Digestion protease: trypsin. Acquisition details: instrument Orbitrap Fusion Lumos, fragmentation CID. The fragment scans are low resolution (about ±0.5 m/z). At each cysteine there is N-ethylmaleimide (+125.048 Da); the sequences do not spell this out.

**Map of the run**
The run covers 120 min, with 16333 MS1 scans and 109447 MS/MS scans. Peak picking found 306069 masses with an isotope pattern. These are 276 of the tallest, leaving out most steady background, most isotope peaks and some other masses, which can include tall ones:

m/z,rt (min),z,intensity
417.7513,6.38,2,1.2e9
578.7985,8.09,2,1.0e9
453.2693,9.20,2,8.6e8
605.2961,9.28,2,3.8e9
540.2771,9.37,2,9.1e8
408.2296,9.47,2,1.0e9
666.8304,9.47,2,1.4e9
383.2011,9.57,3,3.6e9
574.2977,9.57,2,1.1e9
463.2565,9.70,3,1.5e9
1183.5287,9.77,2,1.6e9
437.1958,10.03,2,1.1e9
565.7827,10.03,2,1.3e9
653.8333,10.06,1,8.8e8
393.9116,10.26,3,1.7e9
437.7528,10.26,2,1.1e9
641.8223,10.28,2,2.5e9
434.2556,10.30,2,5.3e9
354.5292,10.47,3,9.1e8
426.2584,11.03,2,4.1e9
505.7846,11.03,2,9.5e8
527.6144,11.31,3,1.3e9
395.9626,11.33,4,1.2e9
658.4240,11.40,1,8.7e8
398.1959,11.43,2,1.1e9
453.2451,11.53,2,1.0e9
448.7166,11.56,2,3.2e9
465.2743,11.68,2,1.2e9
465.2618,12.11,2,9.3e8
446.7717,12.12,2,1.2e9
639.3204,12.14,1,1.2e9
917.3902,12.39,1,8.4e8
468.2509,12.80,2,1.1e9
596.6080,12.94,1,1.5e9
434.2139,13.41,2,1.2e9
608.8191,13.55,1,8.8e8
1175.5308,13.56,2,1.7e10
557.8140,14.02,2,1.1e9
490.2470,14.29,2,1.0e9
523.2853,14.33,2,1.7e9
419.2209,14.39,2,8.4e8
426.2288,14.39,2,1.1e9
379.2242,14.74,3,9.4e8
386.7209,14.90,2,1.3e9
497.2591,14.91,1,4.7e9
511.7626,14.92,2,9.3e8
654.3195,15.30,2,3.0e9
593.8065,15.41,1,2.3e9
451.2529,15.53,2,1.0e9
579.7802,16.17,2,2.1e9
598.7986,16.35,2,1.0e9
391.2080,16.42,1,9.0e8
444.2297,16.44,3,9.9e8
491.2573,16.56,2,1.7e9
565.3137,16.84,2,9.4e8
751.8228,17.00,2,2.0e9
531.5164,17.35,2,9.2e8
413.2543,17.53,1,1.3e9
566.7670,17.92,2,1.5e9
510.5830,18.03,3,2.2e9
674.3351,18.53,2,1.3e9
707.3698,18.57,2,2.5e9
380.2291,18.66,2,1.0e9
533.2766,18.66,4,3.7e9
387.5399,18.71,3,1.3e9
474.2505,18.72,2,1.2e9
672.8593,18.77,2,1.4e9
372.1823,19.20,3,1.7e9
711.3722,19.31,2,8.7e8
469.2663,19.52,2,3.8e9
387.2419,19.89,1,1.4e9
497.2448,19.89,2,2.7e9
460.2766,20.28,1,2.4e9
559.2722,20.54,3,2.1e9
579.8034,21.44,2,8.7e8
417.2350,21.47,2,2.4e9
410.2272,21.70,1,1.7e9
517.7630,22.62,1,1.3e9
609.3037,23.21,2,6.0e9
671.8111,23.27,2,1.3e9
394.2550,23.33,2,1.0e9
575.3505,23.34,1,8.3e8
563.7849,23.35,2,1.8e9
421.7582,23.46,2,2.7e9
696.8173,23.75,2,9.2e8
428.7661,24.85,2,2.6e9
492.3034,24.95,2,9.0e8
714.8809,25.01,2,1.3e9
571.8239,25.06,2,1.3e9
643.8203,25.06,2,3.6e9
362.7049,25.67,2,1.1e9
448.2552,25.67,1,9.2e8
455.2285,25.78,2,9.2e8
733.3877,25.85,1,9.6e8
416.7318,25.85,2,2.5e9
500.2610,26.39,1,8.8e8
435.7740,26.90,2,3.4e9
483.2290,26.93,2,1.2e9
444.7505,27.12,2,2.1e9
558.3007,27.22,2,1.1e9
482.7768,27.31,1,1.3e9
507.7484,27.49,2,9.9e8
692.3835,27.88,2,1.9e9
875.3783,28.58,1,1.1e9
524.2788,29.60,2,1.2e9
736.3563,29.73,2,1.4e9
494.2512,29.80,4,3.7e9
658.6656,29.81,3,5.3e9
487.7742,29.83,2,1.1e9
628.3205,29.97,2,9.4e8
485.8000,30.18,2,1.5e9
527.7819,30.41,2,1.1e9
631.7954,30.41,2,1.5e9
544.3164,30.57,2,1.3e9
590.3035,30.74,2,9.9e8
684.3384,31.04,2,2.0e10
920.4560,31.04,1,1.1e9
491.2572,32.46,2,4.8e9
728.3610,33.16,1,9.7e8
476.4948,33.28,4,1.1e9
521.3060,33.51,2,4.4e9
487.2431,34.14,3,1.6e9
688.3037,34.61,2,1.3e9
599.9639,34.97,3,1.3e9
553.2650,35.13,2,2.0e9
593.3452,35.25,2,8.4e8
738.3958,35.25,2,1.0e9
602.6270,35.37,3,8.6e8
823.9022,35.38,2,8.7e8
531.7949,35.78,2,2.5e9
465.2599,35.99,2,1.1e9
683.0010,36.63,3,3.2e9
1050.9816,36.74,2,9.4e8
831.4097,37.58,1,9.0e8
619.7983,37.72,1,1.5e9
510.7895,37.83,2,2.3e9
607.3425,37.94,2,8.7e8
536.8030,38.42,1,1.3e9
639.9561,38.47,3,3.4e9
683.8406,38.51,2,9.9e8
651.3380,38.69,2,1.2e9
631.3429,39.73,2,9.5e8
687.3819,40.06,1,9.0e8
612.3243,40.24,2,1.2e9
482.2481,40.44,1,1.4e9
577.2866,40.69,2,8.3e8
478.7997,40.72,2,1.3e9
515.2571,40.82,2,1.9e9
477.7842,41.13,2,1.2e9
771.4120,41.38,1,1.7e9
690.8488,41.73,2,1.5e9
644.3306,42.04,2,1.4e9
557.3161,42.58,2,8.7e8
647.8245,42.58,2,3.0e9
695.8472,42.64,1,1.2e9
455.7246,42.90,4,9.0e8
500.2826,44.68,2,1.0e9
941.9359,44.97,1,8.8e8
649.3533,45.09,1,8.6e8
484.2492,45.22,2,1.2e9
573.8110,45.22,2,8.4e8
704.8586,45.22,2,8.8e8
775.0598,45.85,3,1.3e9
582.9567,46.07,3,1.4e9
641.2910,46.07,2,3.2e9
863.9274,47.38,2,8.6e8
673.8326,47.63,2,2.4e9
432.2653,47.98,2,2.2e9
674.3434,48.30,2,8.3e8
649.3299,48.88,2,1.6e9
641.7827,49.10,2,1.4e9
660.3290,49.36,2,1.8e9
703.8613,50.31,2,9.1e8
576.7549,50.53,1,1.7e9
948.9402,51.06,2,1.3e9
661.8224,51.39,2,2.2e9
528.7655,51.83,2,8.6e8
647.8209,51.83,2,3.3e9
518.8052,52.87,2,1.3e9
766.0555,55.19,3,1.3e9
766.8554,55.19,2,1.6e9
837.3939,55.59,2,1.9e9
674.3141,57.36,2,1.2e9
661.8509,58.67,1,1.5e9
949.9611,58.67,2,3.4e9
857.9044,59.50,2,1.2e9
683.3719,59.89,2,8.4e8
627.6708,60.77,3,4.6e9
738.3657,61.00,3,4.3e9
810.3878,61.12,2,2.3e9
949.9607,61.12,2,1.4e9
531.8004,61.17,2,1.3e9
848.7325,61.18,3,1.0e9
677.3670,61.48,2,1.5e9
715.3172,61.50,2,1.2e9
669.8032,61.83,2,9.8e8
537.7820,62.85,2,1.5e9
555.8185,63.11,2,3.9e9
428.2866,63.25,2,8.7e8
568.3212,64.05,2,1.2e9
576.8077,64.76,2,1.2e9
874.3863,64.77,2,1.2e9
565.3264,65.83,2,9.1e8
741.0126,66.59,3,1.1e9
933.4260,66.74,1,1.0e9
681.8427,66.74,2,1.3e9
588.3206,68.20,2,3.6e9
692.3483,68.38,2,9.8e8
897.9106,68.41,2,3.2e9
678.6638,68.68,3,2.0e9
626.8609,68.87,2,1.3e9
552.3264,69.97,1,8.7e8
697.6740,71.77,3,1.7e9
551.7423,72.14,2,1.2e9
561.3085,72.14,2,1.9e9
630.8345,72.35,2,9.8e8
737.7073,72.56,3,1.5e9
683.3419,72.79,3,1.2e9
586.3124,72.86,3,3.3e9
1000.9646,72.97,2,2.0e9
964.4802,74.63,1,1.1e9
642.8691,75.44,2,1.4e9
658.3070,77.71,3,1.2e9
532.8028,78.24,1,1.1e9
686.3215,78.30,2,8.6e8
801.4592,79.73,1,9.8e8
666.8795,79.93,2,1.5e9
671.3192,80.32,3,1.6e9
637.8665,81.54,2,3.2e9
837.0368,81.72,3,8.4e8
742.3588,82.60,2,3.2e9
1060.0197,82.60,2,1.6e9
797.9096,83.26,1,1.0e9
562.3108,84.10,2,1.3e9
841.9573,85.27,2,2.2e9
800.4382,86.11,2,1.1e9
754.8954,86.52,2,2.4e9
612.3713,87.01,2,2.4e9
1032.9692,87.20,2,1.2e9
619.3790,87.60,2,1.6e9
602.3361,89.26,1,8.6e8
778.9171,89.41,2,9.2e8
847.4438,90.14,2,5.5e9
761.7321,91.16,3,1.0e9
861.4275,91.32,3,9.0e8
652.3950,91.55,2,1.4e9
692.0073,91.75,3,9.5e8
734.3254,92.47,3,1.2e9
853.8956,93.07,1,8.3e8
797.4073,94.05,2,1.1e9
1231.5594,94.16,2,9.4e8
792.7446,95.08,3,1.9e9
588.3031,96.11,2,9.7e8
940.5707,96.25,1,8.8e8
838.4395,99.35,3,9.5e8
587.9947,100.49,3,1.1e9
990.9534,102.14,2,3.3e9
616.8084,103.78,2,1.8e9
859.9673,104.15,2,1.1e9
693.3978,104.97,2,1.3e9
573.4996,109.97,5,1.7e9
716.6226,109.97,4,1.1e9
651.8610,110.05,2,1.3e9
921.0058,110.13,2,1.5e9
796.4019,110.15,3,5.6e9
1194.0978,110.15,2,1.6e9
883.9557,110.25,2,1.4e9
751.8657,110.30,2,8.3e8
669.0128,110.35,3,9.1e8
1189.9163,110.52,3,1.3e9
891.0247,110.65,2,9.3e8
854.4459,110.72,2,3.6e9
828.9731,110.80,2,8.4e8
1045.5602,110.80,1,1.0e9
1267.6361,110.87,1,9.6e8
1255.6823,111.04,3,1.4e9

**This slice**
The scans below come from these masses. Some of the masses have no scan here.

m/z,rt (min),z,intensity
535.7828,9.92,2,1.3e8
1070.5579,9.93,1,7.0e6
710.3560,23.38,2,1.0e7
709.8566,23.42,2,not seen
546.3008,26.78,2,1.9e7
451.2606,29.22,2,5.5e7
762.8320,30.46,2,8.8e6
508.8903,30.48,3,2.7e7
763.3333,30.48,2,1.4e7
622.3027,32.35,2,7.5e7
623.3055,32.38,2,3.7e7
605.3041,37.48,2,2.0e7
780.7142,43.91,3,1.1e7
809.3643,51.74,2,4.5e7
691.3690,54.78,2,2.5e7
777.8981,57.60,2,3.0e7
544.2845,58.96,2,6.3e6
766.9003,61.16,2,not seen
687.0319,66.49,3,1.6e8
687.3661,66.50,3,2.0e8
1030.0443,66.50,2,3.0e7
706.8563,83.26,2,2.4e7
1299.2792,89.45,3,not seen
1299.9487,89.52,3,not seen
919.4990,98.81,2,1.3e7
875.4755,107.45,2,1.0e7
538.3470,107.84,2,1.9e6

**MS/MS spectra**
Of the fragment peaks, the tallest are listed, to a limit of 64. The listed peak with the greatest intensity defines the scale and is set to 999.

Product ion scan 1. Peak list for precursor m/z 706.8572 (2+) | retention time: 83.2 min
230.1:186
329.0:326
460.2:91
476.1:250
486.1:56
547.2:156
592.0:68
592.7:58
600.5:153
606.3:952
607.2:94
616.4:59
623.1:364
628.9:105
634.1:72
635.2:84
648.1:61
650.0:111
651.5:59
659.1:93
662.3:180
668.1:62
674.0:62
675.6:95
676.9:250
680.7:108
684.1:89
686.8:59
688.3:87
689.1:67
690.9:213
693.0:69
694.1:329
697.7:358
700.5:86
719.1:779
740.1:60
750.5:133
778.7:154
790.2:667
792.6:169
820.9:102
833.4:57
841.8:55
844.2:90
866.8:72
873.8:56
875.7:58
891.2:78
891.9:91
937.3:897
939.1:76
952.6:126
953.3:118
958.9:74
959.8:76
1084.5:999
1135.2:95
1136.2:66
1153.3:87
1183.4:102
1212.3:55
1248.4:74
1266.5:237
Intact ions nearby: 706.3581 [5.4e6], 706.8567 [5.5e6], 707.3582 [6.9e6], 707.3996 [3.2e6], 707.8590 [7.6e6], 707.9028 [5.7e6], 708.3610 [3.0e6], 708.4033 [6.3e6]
Fragment matches:
460.2 → y4
547.2 → y5
662.3 → y6
719.1 → y7
790.2 → y8
937.3 → y9
1084.5 → y10
1183.4 → y11
230.1 → b2
329.0 → b3
476.1 → b4
623.1 → b5
694.1 → b6
1153.3 → b11
1266.5 → b12
1248.4 → b12-H2O
697.7 → prec-H2O 2+
Possible peptides:
1) DNVFFAGDSSIIK (confidence 99%)

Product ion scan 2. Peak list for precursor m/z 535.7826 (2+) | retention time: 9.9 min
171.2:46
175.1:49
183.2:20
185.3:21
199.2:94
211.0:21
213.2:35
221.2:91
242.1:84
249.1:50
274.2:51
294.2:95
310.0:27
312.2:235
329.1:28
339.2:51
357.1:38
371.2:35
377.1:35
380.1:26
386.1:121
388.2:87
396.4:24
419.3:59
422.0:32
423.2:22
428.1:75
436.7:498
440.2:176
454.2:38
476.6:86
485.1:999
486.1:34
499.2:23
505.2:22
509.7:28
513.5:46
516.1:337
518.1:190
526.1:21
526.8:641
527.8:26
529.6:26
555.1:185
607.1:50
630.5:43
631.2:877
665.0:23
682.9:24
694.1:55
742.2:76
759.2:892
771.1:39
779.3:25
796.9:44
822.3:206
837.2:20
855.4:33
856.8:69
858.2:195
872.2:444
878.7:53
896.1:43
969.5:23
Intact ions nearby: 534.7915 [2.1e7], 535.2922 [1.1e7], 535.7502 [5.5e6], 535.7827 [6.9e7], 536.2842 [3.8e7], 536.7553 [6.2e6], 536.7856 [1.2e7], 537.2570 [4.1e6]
Fragment matches:
175.1 → y1
274.2 → y2
388.2 → y3
516.1 → y4
631.2 → y5
759.2 → y6
872.2 → y7
436.7 → y7 2+
969.5 → y8
485.1 → y8 2+
199.2 → b2
312.2 → b3
440.2 → b4
555.1 → b5
499.2 → y4-NH3
742.2 → y6-NH3
855.4 → y7-NH3
294.2 → b3-H2O
779.3 → b7-H2O
526.8 → prec-H2O 2+
Possible peptides:
1) TPLQDQNVR (confidence 99%)

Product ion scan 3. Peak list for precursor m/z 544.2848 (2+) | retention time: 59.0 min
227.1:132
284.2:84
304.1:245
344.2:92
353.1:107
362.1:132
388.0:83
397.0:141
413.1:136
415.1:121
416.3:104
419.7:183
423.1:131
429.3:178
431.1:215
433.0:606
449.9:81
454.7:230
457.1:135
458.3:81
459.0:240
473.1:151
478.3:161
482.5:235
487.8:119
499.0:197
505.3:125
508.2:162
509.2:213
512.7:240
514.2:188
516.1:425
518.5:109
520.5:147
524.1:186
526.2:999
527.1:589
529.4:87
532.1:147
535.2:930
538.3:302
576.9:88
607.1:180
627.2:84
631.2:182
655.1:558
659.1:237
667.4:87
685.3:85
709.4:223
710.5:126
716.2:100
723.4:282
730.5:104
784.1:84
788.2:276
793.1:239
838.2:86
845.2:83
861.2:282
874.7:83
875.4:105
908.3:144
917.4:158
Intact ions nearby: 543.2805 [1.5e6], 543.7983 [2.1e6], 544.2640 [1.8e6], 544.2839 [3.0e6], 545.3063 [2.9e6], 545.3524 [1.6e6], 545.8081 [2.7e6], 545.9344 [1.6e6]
Fragment matches:
304.1 → y2
433.0 → y3
659.1 → y5
788.2 → y6
917.4 → y7
516.1 → y8 2+
655.1 → b6
415.1 → y3-H2O
524.1 → b5-H2O
535.2 → prec-H2O 2+
Possible peptides:
1) GLEELIEER (confidence 75%)
2) anything else (confidence 25%)

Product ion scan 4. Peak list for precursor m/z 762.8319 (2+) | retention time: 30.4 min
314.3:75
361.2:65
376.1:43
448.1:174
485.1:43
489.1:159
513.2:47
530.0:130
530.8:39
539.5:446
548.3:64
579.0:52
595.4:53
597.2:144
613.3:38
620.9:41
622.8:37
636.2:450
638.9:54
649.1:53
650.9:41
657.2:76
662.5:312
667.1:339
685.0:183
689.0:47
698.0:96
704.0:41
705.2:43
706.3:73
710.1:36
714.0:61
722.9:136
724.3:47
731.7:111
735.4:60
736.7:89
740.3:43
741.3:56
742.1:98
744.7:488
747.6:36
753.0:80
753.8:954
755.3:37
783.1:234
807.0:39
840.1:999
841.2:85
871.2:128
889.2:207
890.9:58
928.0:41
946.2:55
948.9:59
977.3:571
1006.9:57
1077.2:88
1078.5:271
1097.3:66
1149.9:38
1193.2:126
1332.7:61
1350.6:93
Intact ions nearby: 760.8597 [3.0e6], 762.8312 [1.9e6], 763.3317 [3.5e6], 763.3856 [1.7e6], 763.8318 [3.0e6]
Fragment matches:
361.2 → y3
448.1 → y4
579.0 → y5
636.2 → y6
783.1 → y7
840.1 → y8
977.3 → y9
489.1 → y9 2+
1078.5 → y10
1193.2 → y11
597.2 → y11 2+
662.5 → y12 2+
698.0 → y13 2+
685.0 → b6
742.1 → b7
889.2 → b8
946.2 → b9
1077.2 → b10
530.0 → b5-H2O
667.1 → b6-H2O
871.2 → b8-H2O
928.0 → b9-H2O
657.2 → a6
539.5 → y10 2+ or b10 2+
753.8 → prec-H2O 2+
841.2 → y8 M+1
Possible peptides:
1) EAMDTHGFGMSSVR (confidence 99%)

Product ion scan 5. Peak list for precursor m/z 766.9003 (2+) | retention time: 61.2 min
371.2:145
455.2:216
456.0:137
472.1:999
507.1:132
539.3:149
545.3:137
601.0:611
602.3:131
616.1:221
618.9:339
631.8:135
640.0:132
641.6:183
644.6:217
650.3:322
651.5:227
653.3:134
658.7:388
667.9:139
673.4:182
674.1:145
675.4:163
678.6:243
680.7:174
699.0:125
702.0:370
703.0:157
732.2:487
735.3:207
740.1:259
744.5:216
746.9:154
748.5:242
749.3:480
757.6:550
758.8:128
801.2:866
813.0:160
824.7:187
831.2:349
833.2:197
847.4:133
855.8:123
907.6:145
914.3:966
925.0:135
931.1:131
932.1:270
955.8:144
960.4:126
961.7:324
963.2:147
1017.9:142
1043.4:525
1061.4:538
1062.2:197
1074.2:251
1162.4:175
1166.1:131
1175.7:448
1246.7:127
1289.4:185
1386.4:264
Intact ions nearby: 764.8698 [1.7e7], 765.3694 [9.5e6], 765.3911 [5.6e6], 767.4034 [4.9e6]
Fragment matches:
601.0 → y5
702.0 → y6
801.2 → y7
914.3 → y8
1061.4 → y9
1162.4 → y10
618.9 → b6
732.2 → b7
831.2 → b8
932.1 → b9
1386.4 → b13
472.1 → y4 or b5
757.6 → prec-H2O 2+
703.0 → y6 M+1
1062.2 → y9 M+1
Possible peptides:
1) AGEITFIVTENPNK (confidence 99%)

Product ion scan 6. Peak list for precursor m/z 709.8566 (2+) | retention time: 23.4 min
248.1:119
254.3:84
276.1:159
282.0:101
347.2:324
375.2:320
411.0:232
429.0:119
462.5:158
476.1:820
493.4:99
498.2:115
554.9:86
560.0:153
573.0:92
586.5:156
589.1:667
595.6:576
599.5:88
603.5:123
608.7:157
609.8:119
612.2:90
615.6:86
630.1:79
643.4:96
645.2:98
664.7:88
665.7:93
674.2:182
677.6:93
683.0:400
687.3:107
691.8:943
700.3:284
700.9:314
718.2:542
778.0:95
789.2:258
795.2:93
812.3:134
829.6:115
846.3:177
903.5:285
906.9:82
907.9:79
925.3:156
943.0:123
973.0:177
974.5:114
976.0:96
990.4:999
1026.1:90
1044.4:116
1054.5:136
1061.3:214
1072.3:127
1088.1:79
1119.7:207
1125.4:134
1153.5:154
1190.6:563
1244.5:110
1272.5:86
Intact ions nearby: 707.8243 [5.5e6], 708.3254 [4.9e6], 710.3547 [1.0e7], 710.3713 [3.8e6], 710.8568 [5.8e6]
Fragment matches:
248.1 → y2
347.2 → y3
476.1 → y4
589.1 → y5
718.2 → y6
789.2 → y7
903.5 → y8
990.4 → y9
1119.7 → y10
1190.6 → y11
595.6 → y11 2+
645.2 → y12 2+
429.0 → b4
630.1 → b6
1072.3 → b10
1272.5 → b12
282.0 → b3-H2O
411.0 → b4-H2O
498.2 → b5-H2O
612.2 → b6-H2O
812.3 → b8-H2O
925.3 → b9-H2O
1153.5 → b11-H2O
700.9 → prec-H2O 2+
Possible peptides:
1) EVAESNAELEVTK (confidence 99%)

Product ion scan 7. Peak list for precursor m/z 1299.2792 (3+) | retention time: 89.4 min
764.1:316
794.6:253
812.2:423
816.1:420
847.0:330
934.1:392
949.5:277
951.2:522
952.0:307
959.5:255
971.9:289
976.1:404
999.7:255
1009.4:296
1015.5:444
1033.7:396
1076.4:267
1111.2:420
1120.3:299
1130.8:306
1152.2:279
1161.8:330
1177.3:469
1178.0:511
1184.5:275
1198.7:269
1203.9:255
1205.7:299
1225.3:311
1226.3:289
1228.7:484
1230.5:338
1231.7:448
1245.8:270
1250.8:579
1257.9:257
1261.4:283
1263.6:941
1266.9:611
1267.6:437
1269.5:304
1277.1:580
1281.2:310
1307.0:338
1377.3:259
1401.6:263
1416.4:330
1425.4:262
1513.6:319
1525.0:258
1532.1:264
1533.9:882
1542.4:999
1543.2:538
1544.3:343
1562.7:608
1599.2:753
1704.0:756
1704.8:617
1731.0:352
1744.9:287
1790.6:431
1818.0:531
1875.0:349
Fragment matches:
847.0 → y9
976.1 → y10
1120.3 → y12
1177.3 → y13
1377.3 → y15
1562.7 → y17
1790.6 → y18
1033.7 → y20 2+
1269.5 → y24 2+
1425.4 → y27 2+
1542.4 → y29 2+
1599.2 → y30 2+
1704.0 → y32 2+
812.2 → b9
971.9 → b19 2+
1525.0 → b29 2+
1875.0 → b37 2+
1203.9 → y23-H2O 2+
Possible peptides:
1) SGGASEPLLPHQPSLETQLYCGQAEGGSEGPSTSGTLK (confidence 90%)

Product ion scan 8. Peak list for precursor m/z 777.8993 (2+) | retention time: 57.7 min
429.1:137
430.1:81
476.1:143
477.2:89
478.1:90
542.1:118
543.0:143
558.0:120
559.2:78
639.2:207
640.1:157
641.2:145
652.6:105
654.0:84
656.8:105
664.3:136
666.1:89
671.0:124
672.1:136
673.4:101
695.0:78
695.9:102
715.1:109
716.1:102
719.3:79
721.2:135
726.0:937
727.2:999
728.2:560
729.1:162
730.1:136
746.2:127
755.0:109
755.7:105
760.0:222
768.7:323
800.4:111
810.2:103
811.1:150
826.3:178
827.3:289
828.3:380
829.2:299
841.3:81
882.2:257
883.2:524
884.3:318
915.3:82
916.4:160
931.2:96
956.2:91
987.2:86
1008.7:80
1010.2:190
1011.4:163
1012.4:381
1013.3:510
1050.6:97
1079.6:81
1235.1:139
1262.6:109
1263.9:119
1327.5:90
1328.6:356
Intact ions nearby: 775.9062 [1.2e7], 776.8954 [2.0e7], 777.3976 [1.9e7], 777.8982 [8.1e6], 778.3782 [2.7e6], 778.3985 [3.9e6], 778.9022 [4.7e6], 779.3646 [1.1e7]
Fragment matches:
476.1 → y4
639.2 → y5
882.2 → y8
429.1 → b4
542.1 → b5
827.3 → b8
768.7 → prec-NH3 2+
Possible peptides:
1) LISDIEGVSYTEAR picked at isotope +2 (confidence 99%)

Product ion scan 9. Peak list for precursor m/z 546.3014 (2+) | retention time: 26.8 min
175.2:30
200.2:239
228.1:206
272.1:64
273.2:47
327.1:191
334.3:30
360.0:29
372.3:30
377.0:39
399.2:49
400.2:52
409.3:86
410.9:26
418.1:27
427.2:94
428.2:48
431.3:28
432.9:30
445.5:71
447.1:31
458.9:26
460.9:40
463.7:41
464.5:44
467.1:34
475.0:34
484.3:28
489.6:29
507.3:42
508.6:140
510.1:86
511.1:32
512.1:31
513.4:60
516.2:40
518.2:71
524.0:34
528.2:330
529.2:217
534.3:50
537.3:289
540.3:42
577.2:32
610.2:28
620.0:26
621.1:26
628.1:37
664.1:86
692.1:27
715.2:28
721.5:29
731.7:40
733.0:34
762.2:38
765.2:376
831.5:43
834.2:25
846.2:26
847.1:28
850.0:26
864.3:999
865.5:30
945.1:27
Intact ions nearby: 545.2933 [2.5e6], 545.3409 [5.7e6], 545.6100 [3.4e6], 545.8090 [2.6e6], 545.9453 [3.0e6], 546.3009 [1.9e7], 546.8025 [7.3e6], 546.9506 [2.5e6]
Fragment matches:
377.0 → y3
577.2 → y5
664.1 → y6
765.2 → y7
864.3 → y8
228.1 → b2
327.1 → b3
447.1 → y4-NH3
200.2 → a2
400.2 → a4
537.3 → prec-H2O 2+
Possible peptides:
1) NIVTSLSTEK (confidence 98%)

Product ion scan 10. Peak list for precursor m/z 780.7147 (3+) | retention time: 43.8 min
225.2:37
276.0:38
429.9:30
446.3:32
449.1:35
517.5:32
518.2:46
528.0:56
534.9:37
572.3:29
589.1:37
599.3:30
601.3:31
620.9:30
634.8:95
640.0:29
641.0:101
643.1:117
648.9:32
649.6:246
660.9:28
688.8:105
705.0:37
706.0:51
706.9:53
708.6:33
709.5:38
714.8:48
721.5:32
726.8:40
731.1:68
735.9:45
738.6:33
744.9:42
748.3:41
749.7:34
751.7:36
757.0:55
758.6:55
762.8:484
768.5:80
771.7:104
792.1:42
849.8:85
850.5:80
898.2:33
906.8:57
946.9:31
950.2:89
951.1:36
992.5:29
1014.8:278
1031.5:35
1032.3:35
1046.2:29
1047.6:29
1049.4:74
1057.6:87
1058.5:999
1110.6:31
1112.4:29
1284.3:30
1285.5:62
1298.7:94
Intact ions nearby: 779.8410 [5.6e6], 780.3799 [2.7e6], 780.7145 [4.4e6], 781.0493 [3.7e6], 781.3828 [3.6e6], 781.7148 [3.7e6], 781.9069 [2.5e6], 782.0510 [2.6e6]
Fragment matches:
601.3 → y5
757.0 → y13 2+
849.8 → y14 2+
950.2 → y16 2+
1014.8 → y17 2+
1058.5 → y18 2+
225.2 → b2
641.0 → b6
1285.5 → b11
721.5 → b12 2+
1047.6 → b18 2+
643.1 → y11 2+ or b11 2+
Possible peptides:
1) SHSESIWVETERPISPEEAR picked at isotope +1 (confidence 99%)

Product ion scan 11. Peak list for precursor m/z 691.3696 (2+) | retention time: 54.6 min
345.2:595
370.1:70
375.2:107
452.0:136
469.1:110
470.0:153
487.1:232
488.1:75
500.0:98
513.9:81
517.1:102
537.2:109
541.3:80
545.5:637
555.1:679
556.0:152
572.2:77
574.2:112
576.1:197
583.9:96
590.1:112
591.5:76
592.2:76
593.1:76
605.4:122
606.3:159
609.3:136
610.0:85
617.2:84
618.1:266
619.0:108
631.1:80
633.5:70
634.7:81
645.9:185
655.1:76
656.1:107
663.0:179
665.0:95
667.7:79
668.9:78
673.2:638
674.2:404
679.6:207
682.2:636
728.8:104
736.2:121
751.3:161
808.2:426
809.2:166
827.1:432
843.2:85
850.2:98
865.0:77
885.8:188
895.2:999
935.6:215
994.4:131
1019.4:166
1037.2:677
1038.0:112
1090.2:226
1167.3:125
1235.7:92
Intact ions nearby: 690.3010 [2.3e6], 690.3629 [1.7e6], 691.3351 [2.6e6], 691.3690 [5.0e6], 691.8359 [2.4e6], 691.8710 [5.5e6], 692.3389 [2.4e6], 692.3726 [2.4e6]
Fragment matches:
345.2 → y3
555.1 → y5
751.3 → y7
808.2 → y8
895.2 → y9
994.4 → y10
605.4 → y12 2+
633.5 → y13 2+
487.1 → b5
574.2 → b6
631.1 → b7
827.1 → b9
1037.2 → b11
537.2 → y5-H2O
370.1 → b4-H2O
469.1 → b5-H2O
470.0 → b5-NH3
1019.4 → b11-H2O
682.2 → prec-H2O 2+
488.1 → b5 M+1
1038.0 → b11 M+1
Possible peptides:
1) N(deam)GSQVSGPVPLPTK (confidence 98%)

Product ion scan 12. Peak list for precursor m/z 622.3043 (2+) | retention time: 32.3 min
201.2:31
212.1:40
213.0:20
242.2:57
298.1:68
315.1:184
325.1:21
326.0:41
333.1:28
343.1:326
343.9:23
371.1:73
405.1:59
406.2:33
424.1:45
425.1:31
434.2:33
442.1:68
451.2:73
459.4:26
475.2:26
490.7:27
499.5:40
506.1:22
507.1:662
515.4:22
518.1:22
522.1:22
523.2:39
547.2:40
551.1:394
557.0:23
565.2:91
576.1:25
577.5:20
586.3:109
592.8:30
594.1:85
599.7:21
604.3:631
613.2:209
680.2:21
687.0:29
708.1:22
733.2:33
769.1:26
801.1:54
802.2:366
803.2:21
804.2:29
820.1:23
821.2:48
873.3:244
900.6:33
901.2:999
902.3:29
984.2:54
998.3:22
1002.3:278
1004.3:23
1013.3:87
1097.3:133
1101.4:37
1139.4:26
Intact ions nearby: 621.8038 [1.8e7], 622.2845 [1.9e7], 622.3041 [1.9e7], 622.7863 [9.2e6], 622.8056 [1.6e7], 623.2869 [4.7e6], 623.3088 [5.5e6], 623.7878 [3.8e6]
Fragment matches:
802.2 → y6
873.3 → y7
1002.3 → y8
1101.4 → y9
551.1 → y9 2+
371.1 → b4
1097.3 → b10
424.1 → b5-H2O
343.1 → a4
613.2 → prec-H2O 2+
803.2 → y6 M+1
Possible peptides:
1) AAVEADCQALK (confidence 99%)

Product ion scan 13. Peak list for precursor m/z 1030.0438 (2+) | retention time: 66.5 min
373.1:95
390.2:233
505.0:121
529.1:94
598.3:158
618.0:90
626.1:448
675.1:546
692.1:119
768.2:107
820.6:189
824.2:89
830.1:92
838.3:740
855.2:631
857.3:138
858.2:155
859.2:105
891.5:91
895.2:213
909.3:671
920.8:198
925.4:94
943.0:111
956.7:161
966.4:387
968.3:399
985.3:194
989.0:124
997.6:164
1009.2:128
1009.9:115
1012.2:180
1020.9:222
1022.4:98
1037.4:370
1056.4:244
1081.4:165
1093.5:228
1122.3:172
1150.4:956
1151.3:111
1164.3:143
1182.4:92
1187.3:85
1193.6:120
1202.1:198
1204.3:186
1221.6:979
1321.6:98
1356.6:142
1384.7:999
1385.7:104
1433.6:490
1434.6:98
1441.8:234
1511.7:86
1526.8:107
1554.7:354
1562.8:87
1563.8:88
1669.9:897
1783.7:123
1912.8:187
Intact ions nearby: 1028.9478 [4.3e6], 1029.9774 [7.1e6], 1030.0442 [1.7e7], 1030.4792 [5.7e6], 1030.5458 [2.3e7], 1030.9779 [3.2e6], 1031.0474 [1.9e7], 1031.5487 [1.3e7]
Fragment matches:
390.2 → y3
505.0 → y4
618.0 → y5
675.1 → y6
838.3 → y7
909.3 → y8
1022.4 → y9
1093.5 → y10
1164.3 → y11
1433.6 → y14
1562.8 → y15
626.1 → b5
824.2 → b7
895.2 → b8
966.4 → b9
1037.4 → b10
1150.4 → b11
1221.6 → b12
1384.7 → b13
1441.8 → b14
1554.7 → b15
1669.9 → b16
1783.7 → b17
1912.8 → b18
373.1 → y3-NH3
943.0 → y18-H2O 2+
598.3 → a5
1193.6 → a12
1356.6 → a13
1020.9 → prec-H2O 2+
1151.3 → b11 M+1
1385.7 → b13 M+1
1434.6 → y14 M+1
1563.8 → y15 M+1
Possible peptides:
1) RIINEPTAAALAYGLDNEK (confidence 99%)

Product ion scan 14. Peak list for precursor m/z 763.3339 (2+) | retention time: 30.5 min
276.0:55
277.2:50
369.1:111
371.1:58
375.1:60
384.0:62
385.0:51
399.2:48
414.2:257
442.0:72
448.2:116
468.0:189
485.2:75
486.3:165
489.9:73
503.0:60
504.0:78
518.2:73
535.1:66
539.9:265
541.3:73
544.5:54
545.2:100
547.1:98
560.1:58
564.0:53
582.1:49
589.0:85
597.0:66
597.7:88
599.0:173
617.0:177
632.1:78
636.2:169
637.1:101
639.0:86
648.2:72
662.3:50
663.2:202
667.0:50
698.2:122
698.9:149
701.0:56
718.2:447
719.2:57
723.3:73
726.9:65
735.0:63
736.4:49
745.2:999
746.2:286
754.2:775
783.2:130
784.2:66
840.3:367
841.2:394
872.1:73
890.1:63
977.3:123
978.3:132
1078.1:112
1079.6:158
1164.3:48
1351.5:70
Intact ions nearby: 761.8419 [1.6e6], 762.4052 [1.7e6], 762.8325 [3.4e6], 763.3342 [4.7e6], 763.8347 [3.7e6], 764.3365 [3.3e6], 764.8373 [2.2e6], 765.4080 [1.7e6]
Fragment matches:
448.2 → y4
636.2 → y6
783.2 → y7
840.3 → y8
977.3 → y9
539.9 → y10 2+
597.7 → y11 2+
663.2 → y12 2+
698.2 → y13 2+
1164.3 → b11
667.0 → b6-H2O
754.2 → prec-H2O 2+
784.2 → y7 M+1
Possible peptides:
1) EAMDTHGFGMSSVR picked at isotope +1 (confidence 99%)

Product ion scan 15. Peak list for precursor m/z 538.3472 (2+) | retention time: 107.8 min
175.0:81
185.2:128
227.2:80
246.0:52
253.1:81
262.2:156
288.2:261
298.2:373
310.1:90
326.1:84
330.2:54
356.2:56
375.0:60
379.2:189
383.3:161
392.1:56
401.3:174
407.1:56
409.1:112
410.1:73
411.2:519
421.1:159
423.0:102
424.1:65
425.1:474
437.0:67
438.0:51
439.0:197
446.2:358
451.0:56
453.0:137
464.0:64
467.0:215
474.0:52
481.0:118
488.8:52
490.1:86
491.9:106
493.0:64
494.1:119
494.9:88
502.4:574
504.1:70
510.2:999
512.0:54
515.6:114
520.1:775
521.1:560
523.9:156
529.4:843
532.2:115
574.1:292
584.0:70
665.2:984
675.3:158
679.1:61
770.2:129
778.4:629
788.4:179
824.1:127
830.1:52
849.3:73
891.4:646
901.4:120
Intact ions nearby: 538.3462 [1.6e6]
Fragment matches:
175.0 → y1
288.2 → y2
401.3 → y3
502.4 → y4
665.2 → y5
778.4 → y6
891.4 → y7
446.2 → y7 2+
185.2 → b2
298.2 → b3
411.2 → b4
574.1 → b5
675.3 → b6
788.4 → b7
901.4 → b8
383.3 → y3-H2O or a4
529.4 → prec-H2O 2+
Possible peptides:
1) ALLLYTLLR (confidence 99%)

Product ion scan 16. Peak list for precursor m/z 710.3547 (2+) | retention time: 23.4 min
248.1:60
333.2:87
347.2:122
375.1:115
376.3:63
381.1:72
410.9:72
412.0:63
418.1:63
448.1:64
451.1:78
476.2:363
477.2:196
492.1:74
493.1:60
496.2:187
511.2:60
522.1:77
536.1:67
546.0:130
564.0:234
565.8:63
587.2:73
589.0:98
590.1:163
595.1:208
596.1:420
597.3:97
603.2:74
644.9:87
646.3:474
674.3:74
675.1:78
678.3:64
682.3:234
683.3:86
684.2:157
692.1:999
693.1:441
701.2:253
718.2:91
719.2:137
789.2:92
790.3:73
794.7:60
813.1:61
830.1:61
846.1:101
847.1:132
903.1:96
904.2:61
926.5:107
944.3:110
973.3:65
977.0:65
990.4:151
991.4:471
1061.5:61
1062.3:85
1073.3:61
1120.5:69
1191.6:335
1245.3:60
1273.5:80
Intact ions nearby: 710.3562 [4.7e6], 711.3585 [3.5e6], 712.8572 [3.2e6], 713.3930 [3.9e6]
Fragment matches:
248.1 → y2
347.2 → y3
476.2 → y4
718.2 → y6
789.2 → y7
990.4 → y9
496.2 → y9 2+
596.1 → y11 2+
830.1 → b8
973.3 → y9-NH3
684.2 → b7-NH3
Possible peptides:
1) EVAESNAELEVTK picked at isotope +1 (confidence 85%)
2) EVAESN(deam)AELEVTK (confidence 10%)
Deamidation and a 13C precursor both add about 1 Da.

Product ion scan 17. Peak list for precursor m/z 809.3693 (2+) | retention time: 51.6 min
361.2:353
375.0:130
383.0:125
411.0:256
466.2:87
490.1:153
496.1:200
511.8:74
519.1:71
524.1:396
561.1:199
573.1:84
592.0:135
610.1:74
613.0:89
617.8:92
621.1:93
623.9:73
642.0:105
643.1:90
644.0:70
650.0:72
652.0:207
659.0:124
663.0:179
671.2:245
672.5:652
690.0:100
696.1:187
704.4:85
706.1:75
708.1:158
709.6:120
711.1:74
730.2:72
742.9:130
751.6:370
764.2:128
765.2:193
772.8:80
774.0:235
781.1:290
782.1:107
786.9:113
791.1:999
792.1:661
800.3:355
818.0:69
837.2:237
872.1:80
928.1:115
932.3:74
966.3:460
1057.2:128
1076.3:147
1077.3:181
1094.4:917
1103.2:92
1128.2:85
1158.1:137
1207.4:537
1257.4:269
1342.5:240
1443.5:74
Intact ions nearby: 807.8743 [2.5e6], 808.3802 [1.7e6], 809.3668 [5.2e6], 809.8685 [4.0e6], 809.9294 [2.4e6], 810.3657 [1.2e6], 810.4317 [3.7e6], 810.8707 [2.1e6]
Fragment matches:
361.2 → y2
490.1 → y3
561.1 → y4
837.2 → y6
966.3 → y7
1094.4 → y8
1207.4 → y9
672.5 → y10 2+
708.1 → y11 2+
751.6 → y12 2+
411.0 → b4
524.1 → b5
652.0 → b6
781.1 → b7
1057.2 → b9
1257.4 → b11
1443.5 → b12
1076.3 → y8-H2O
1077.3 → y8-NH3
742.9 → y12-H2O 2+
764.2 → b7-NH3
383.0 → a4
496.1 → a5
800.3 → prec-H2O 2+
782.1 → b7 M+1
Possible peptides:
1) DSAHIQEFEAEWR (confidence 99%)

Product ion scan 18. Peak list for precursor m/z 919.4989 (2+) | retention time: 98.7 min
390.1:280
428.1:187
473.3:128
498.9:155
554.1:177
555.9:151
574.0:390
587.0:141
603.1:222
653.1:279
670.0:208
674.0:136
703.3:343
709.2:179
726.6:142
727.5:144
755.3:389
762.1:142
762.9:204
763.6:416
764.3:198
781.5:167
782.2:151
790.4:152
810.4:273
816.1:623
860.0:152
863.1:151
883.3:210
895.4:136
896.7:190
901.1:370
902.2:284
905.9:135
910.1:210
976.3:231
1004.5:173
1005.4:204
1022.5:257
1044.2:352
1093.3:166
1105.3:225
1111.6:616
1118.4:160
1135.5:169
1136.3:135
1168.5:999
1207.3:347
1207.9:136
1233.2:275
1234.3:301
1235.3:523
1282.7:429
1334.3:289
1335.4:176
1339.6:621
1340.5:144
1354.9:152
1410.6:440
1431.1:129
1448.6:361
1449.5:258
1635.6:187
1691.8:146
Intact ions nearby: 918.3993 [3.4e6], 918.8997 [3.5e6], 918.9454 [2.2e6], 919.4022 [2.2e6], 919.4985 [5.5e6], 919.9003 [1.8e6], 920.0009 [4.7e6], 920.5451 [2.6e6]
Fragment matches:
390.1 → y3
574.0 → y5
703.3 → y6
816.1 → y7
1111.6 → y10
1168.5 → y11
1282.7 → y12
1339.6 → y13
1410.6 → y14
755.3 → y15 2+
428.1 → b4
727.5 → b8
1022.5 → b11
1135.5 → b12
1448.6 → b15
653.1 → b7-NH3
709.2 → b8-H2O
1004.5 → b11-H2O
1005.4 → b11-NH3
1118.4 → b12-NH3
895.4 → a10
498.9 → y9-H2O 2+ or b5
670.0 → b7 or y13 2+
1136.3 → b12 M+1
1340.5 → y13 M+1
1449.5 → b15 M+1
Possible peptides:
1) AWAVAGNGPVVIEAITNR (confidence 99%)

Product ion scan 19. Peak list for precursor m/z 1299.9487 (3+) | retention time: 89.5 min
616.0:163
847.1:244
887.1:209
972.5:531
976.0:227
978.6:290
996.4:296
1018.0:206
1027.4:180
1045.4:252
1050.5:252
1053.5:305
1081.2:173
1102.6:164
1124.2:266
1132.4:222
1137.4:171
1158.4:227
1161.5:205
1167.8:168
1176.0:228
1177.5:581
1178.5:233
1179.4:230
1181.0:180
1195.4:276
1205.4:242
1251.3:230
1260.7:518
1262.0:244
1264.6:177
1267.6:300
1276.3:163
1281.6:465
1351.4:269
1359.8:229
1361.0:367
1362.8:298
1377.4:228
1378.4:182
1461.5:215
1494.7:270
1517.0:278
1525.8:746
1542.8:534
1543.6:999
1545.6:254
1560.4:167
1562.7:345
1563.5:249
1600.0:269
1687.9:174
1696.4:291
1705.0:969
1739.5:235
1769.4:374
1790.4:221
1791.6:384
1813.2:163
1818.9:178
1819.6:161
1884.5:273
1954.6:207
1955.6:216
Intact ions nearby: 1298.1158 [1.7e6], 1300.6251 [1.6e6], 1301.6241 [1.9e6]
Fragment matches:
1177.5 → y13
1791.6 → y18
1494.7 → y28 2+
1543.6 → y29 2+
1600.0 → y30 2+
1705.0 → y32 2+
1769.4 → y33 2+
1813.2 → y34 2+
972.5 → b19 2+
1053.5 → b20 2+
1167.8 → b21 2+
1260.7 → b23 2+
1361.0 → b25 2+
1461.5 → b28 2+
1525.8 → b29 2+
1819.6 → b36 2+
1687.9 → b33-H2O 2+
1178.5 → y13 M+1
Possible peptides:
1) SGGASEPLLPHQPSLETQLYCGQ(deam)AEGGSEGPSTSGTLK picked at isotope +1 (confidence 45%)
2) SGGASEPLLPHQ(deam)PSLETQLYCGQAEGGSEGPSTSGTLK picked at isotope +1 (confidence 25%)
3) SGGASEPLLPHQPSLETQ(deam)LYCGQAEGGSEGPSTSGTLK picked at isotope +1 (confidence 15%)
4) anything else (confidence 15%)

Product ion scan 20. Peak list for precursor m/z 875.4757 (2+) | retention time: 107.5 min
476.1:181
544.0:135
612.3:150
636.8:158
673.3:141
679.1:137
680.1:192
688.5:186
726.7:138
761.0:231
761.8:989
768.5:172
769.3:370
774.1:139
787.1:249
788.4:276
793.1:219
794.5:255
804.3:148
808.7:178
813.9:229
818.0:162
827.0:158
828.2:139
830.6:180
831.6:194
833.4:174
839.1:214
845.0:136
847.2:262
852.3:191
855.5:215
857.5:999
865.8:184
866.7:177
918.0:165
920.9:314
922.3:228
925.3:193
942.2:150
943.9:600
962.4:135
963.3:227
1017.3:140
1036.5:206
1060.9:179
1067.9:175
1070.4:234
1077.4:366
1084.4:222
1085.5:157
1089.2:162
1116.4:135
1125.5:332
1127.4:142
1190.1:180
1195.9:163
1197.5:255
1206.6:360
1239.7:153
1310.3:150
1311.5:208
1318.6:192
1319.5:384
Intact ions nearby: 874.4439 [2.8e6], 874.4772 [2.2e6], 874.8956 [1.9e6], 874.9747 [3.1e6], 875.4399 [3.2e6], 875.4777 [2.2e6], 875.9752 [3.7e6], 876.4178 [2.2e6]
Fragment matches:
769.3 → y14 2+
1036.5 → b10-H2O
865.8 → prec-H2O 2+
Possible peptides:
1) IVLLDGDTLNFSNISK picked at isotope +1 (confidence 30%)
2) anything else (confidence 70%)

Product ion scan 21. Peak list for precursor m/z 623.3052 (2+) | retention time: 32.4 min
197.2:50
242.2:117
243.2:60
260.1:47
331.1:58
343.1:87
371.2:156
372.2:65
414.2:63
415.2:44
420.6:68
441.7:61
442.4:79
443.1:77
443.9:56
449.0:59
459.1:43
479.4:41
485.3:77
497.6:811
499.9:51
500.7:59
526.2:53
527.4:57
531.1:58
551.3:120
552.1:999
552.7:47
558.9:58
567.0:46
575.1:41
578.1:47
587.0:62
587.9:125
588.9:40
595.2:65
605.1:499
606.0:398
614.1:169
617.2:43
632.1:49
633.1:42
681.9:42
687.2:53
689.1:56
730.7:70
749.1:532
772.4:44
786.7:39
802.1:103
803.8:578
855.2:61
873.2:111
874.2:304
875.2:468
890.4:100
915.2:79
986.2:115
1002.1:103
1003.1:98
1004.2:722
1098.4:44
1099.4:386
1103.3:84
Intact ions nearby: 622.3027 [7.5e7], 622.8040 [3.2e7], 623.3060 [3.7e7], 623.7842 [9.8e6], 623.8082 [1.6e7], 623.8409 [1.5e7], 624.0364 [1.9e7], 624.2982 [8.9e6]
Fragment matches:
260.1 → y2
331.1 → y3
459.1 → y4
687.2 → y5
802.1 → y6
873.2 → y7
1002.1 → y8
551.3 → y9 2+
371.2 → b4
343.1 → a4
414.2 → a5
242.2 → b3 or y2-H2O
614.1 → prec-NH3 2+
Possible peptides:
1) AAVEADCQALK picked at isotope +2 (confidence 90%)

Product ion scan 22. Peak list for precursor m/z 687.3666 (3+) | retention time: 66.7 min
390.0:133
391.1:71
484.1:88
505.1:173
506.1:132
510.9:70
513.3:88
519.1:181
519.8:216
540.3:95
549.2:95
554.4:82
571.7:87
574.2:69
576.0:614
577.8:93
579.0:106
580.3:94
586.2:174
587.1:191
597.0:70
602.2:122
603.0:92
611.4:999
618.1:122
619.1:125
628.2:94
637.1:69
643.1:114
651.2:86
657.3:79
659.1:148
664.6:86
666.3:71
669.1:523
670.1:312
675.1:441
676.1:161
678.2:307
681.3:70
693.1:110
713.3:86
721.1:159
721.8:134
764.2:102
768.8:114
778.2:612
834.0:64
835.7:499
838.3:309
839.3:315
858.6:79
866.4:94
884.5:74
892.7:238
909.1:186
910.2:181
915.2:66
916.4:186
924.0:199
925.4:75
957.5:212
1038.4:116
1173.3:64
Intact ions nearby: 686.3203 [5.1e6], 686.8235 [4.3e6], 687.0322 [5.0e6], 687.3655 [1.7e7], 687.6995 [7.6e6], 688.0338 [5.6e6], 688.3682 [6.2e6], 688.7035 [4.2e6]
Fragment matches:
390.0 → y3
505.1 → y4
675.1 → y6
838.3 → y7
909.1 → y8
669.1 → y13 2+
839.3 → y16 2+
484.1 → b9 2+
519.1 → b10 2+
576.0 → b11 2+
611.4 → b12 2+
693.1 → b13 2+
721.8 → b14 2+
778.2 → b15 2+
835.7 → b16 2+
892.7 → b17 2+
657.3 → y6-H2O
602.2 → b12-H2O 2+
768.8 → b15-H2O 2+
618.1 → y5 or y12 2+
676.1 → y6 M+1
Possible peptides:
1) RIINEPTAAALAYGLDNEK picked at isotope +1 (confidence 98%)

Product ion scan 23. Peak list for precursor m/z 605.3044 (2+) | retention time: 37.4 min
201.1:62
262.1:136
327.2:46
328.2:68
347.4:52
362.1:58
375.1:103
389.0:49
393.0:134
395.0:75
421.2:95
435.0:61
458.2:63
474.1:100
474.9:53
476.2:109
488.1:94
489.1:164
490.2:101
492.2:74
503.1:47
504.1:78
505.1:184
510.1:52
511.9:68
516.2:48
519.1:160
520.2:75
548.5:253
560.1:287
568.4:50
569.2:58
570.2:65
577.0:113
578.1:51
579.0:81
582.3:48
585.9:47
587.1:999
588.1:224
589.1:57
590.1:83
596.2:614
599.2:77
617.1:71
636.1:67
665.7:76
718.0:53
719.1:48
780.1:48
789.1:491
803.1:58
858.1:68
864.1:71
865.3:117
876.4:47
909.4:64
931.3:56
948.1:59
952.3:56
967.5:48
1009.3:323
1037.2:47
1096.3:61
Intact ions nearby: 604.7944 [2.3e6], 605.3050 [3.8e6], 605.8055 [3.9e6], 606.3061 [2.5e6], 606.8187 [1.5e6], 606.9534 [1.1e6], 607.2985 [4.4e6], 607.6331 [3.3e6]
Fragment matches:
262.1 → y2
375.1 → y3
489.1 → y4
789.1 → y6
952.3 → y7
1009.3 → y8
505.1 → y8 2+
1096.3 → y9
201.1 → b2
421.2 → b4
931.3 → b8-NH3
393.0 → a4
596.2 → prec-H2O 2+
Possible peptides:
1) LSGYWNNISR (confidence 99%)

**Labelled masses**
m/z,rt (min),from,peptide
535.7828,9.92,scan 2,TPLQDQNVR
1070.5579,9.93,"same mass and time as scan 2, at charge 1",TPLQDQNVR
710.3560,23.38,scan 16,EVAESNAELEVTK picked at isotope +1
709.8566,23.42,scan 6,EVAESNAELEVTK
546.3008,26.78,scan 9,NIVTSLSTEK
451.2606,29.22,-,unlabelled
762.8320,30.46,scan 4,EAMDTHGFGMSSVR
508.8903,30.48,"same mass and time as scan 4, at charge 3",EAMDTHGFGMSSVR
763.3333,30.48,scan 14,EAMDTHGFGMSSVR picked at isotope +1
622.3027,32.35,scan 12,AAVEADCQALK
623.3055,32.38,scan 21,AAVEADCQALK picked at isotope +2
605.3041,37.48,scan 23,LSGYWNNISR
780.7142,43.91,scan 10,SHSESIWVETERPISPEEAR picked at isotope +1
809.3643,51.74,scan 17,DSAHIQEFEAEWR
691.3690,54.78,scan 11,N(deam)GSQVSGPVPLPTK
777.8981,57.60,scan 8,LISDIEGVSYTEAR picked at isotope +2
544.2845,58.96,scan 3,GLEELIEER (uncertain)
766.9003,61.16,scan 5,AGEITFIVTENPNK
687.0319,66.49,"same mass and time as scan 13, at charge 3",RIINEPTAAALAYGLDNEK
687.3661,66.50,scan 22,RIINEPTAAALAYGLDNEK picked at isotope +1
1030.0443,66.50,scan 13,RIINEPTAAALAYGLDNEK
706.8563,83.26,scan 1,DNVFFAGDSSIIK
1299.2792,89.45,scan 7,SGGASEPLLPHQPSLETQLYCGQAEGGSEGPSTSGTLK
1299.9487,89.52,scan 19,SGGASEPLLPHQPSLETQLYCGQ(deam)AEGGSEGPSTSGTLK picked at isotope +1 (uncertain)
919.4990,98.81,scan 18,AWAVAGNGPVVIEAITNR
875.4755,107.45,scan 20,IVLLDGDTLNFSNISK picked at isotope +1 (only a guess)
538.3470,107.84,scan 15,ALLLYTLLR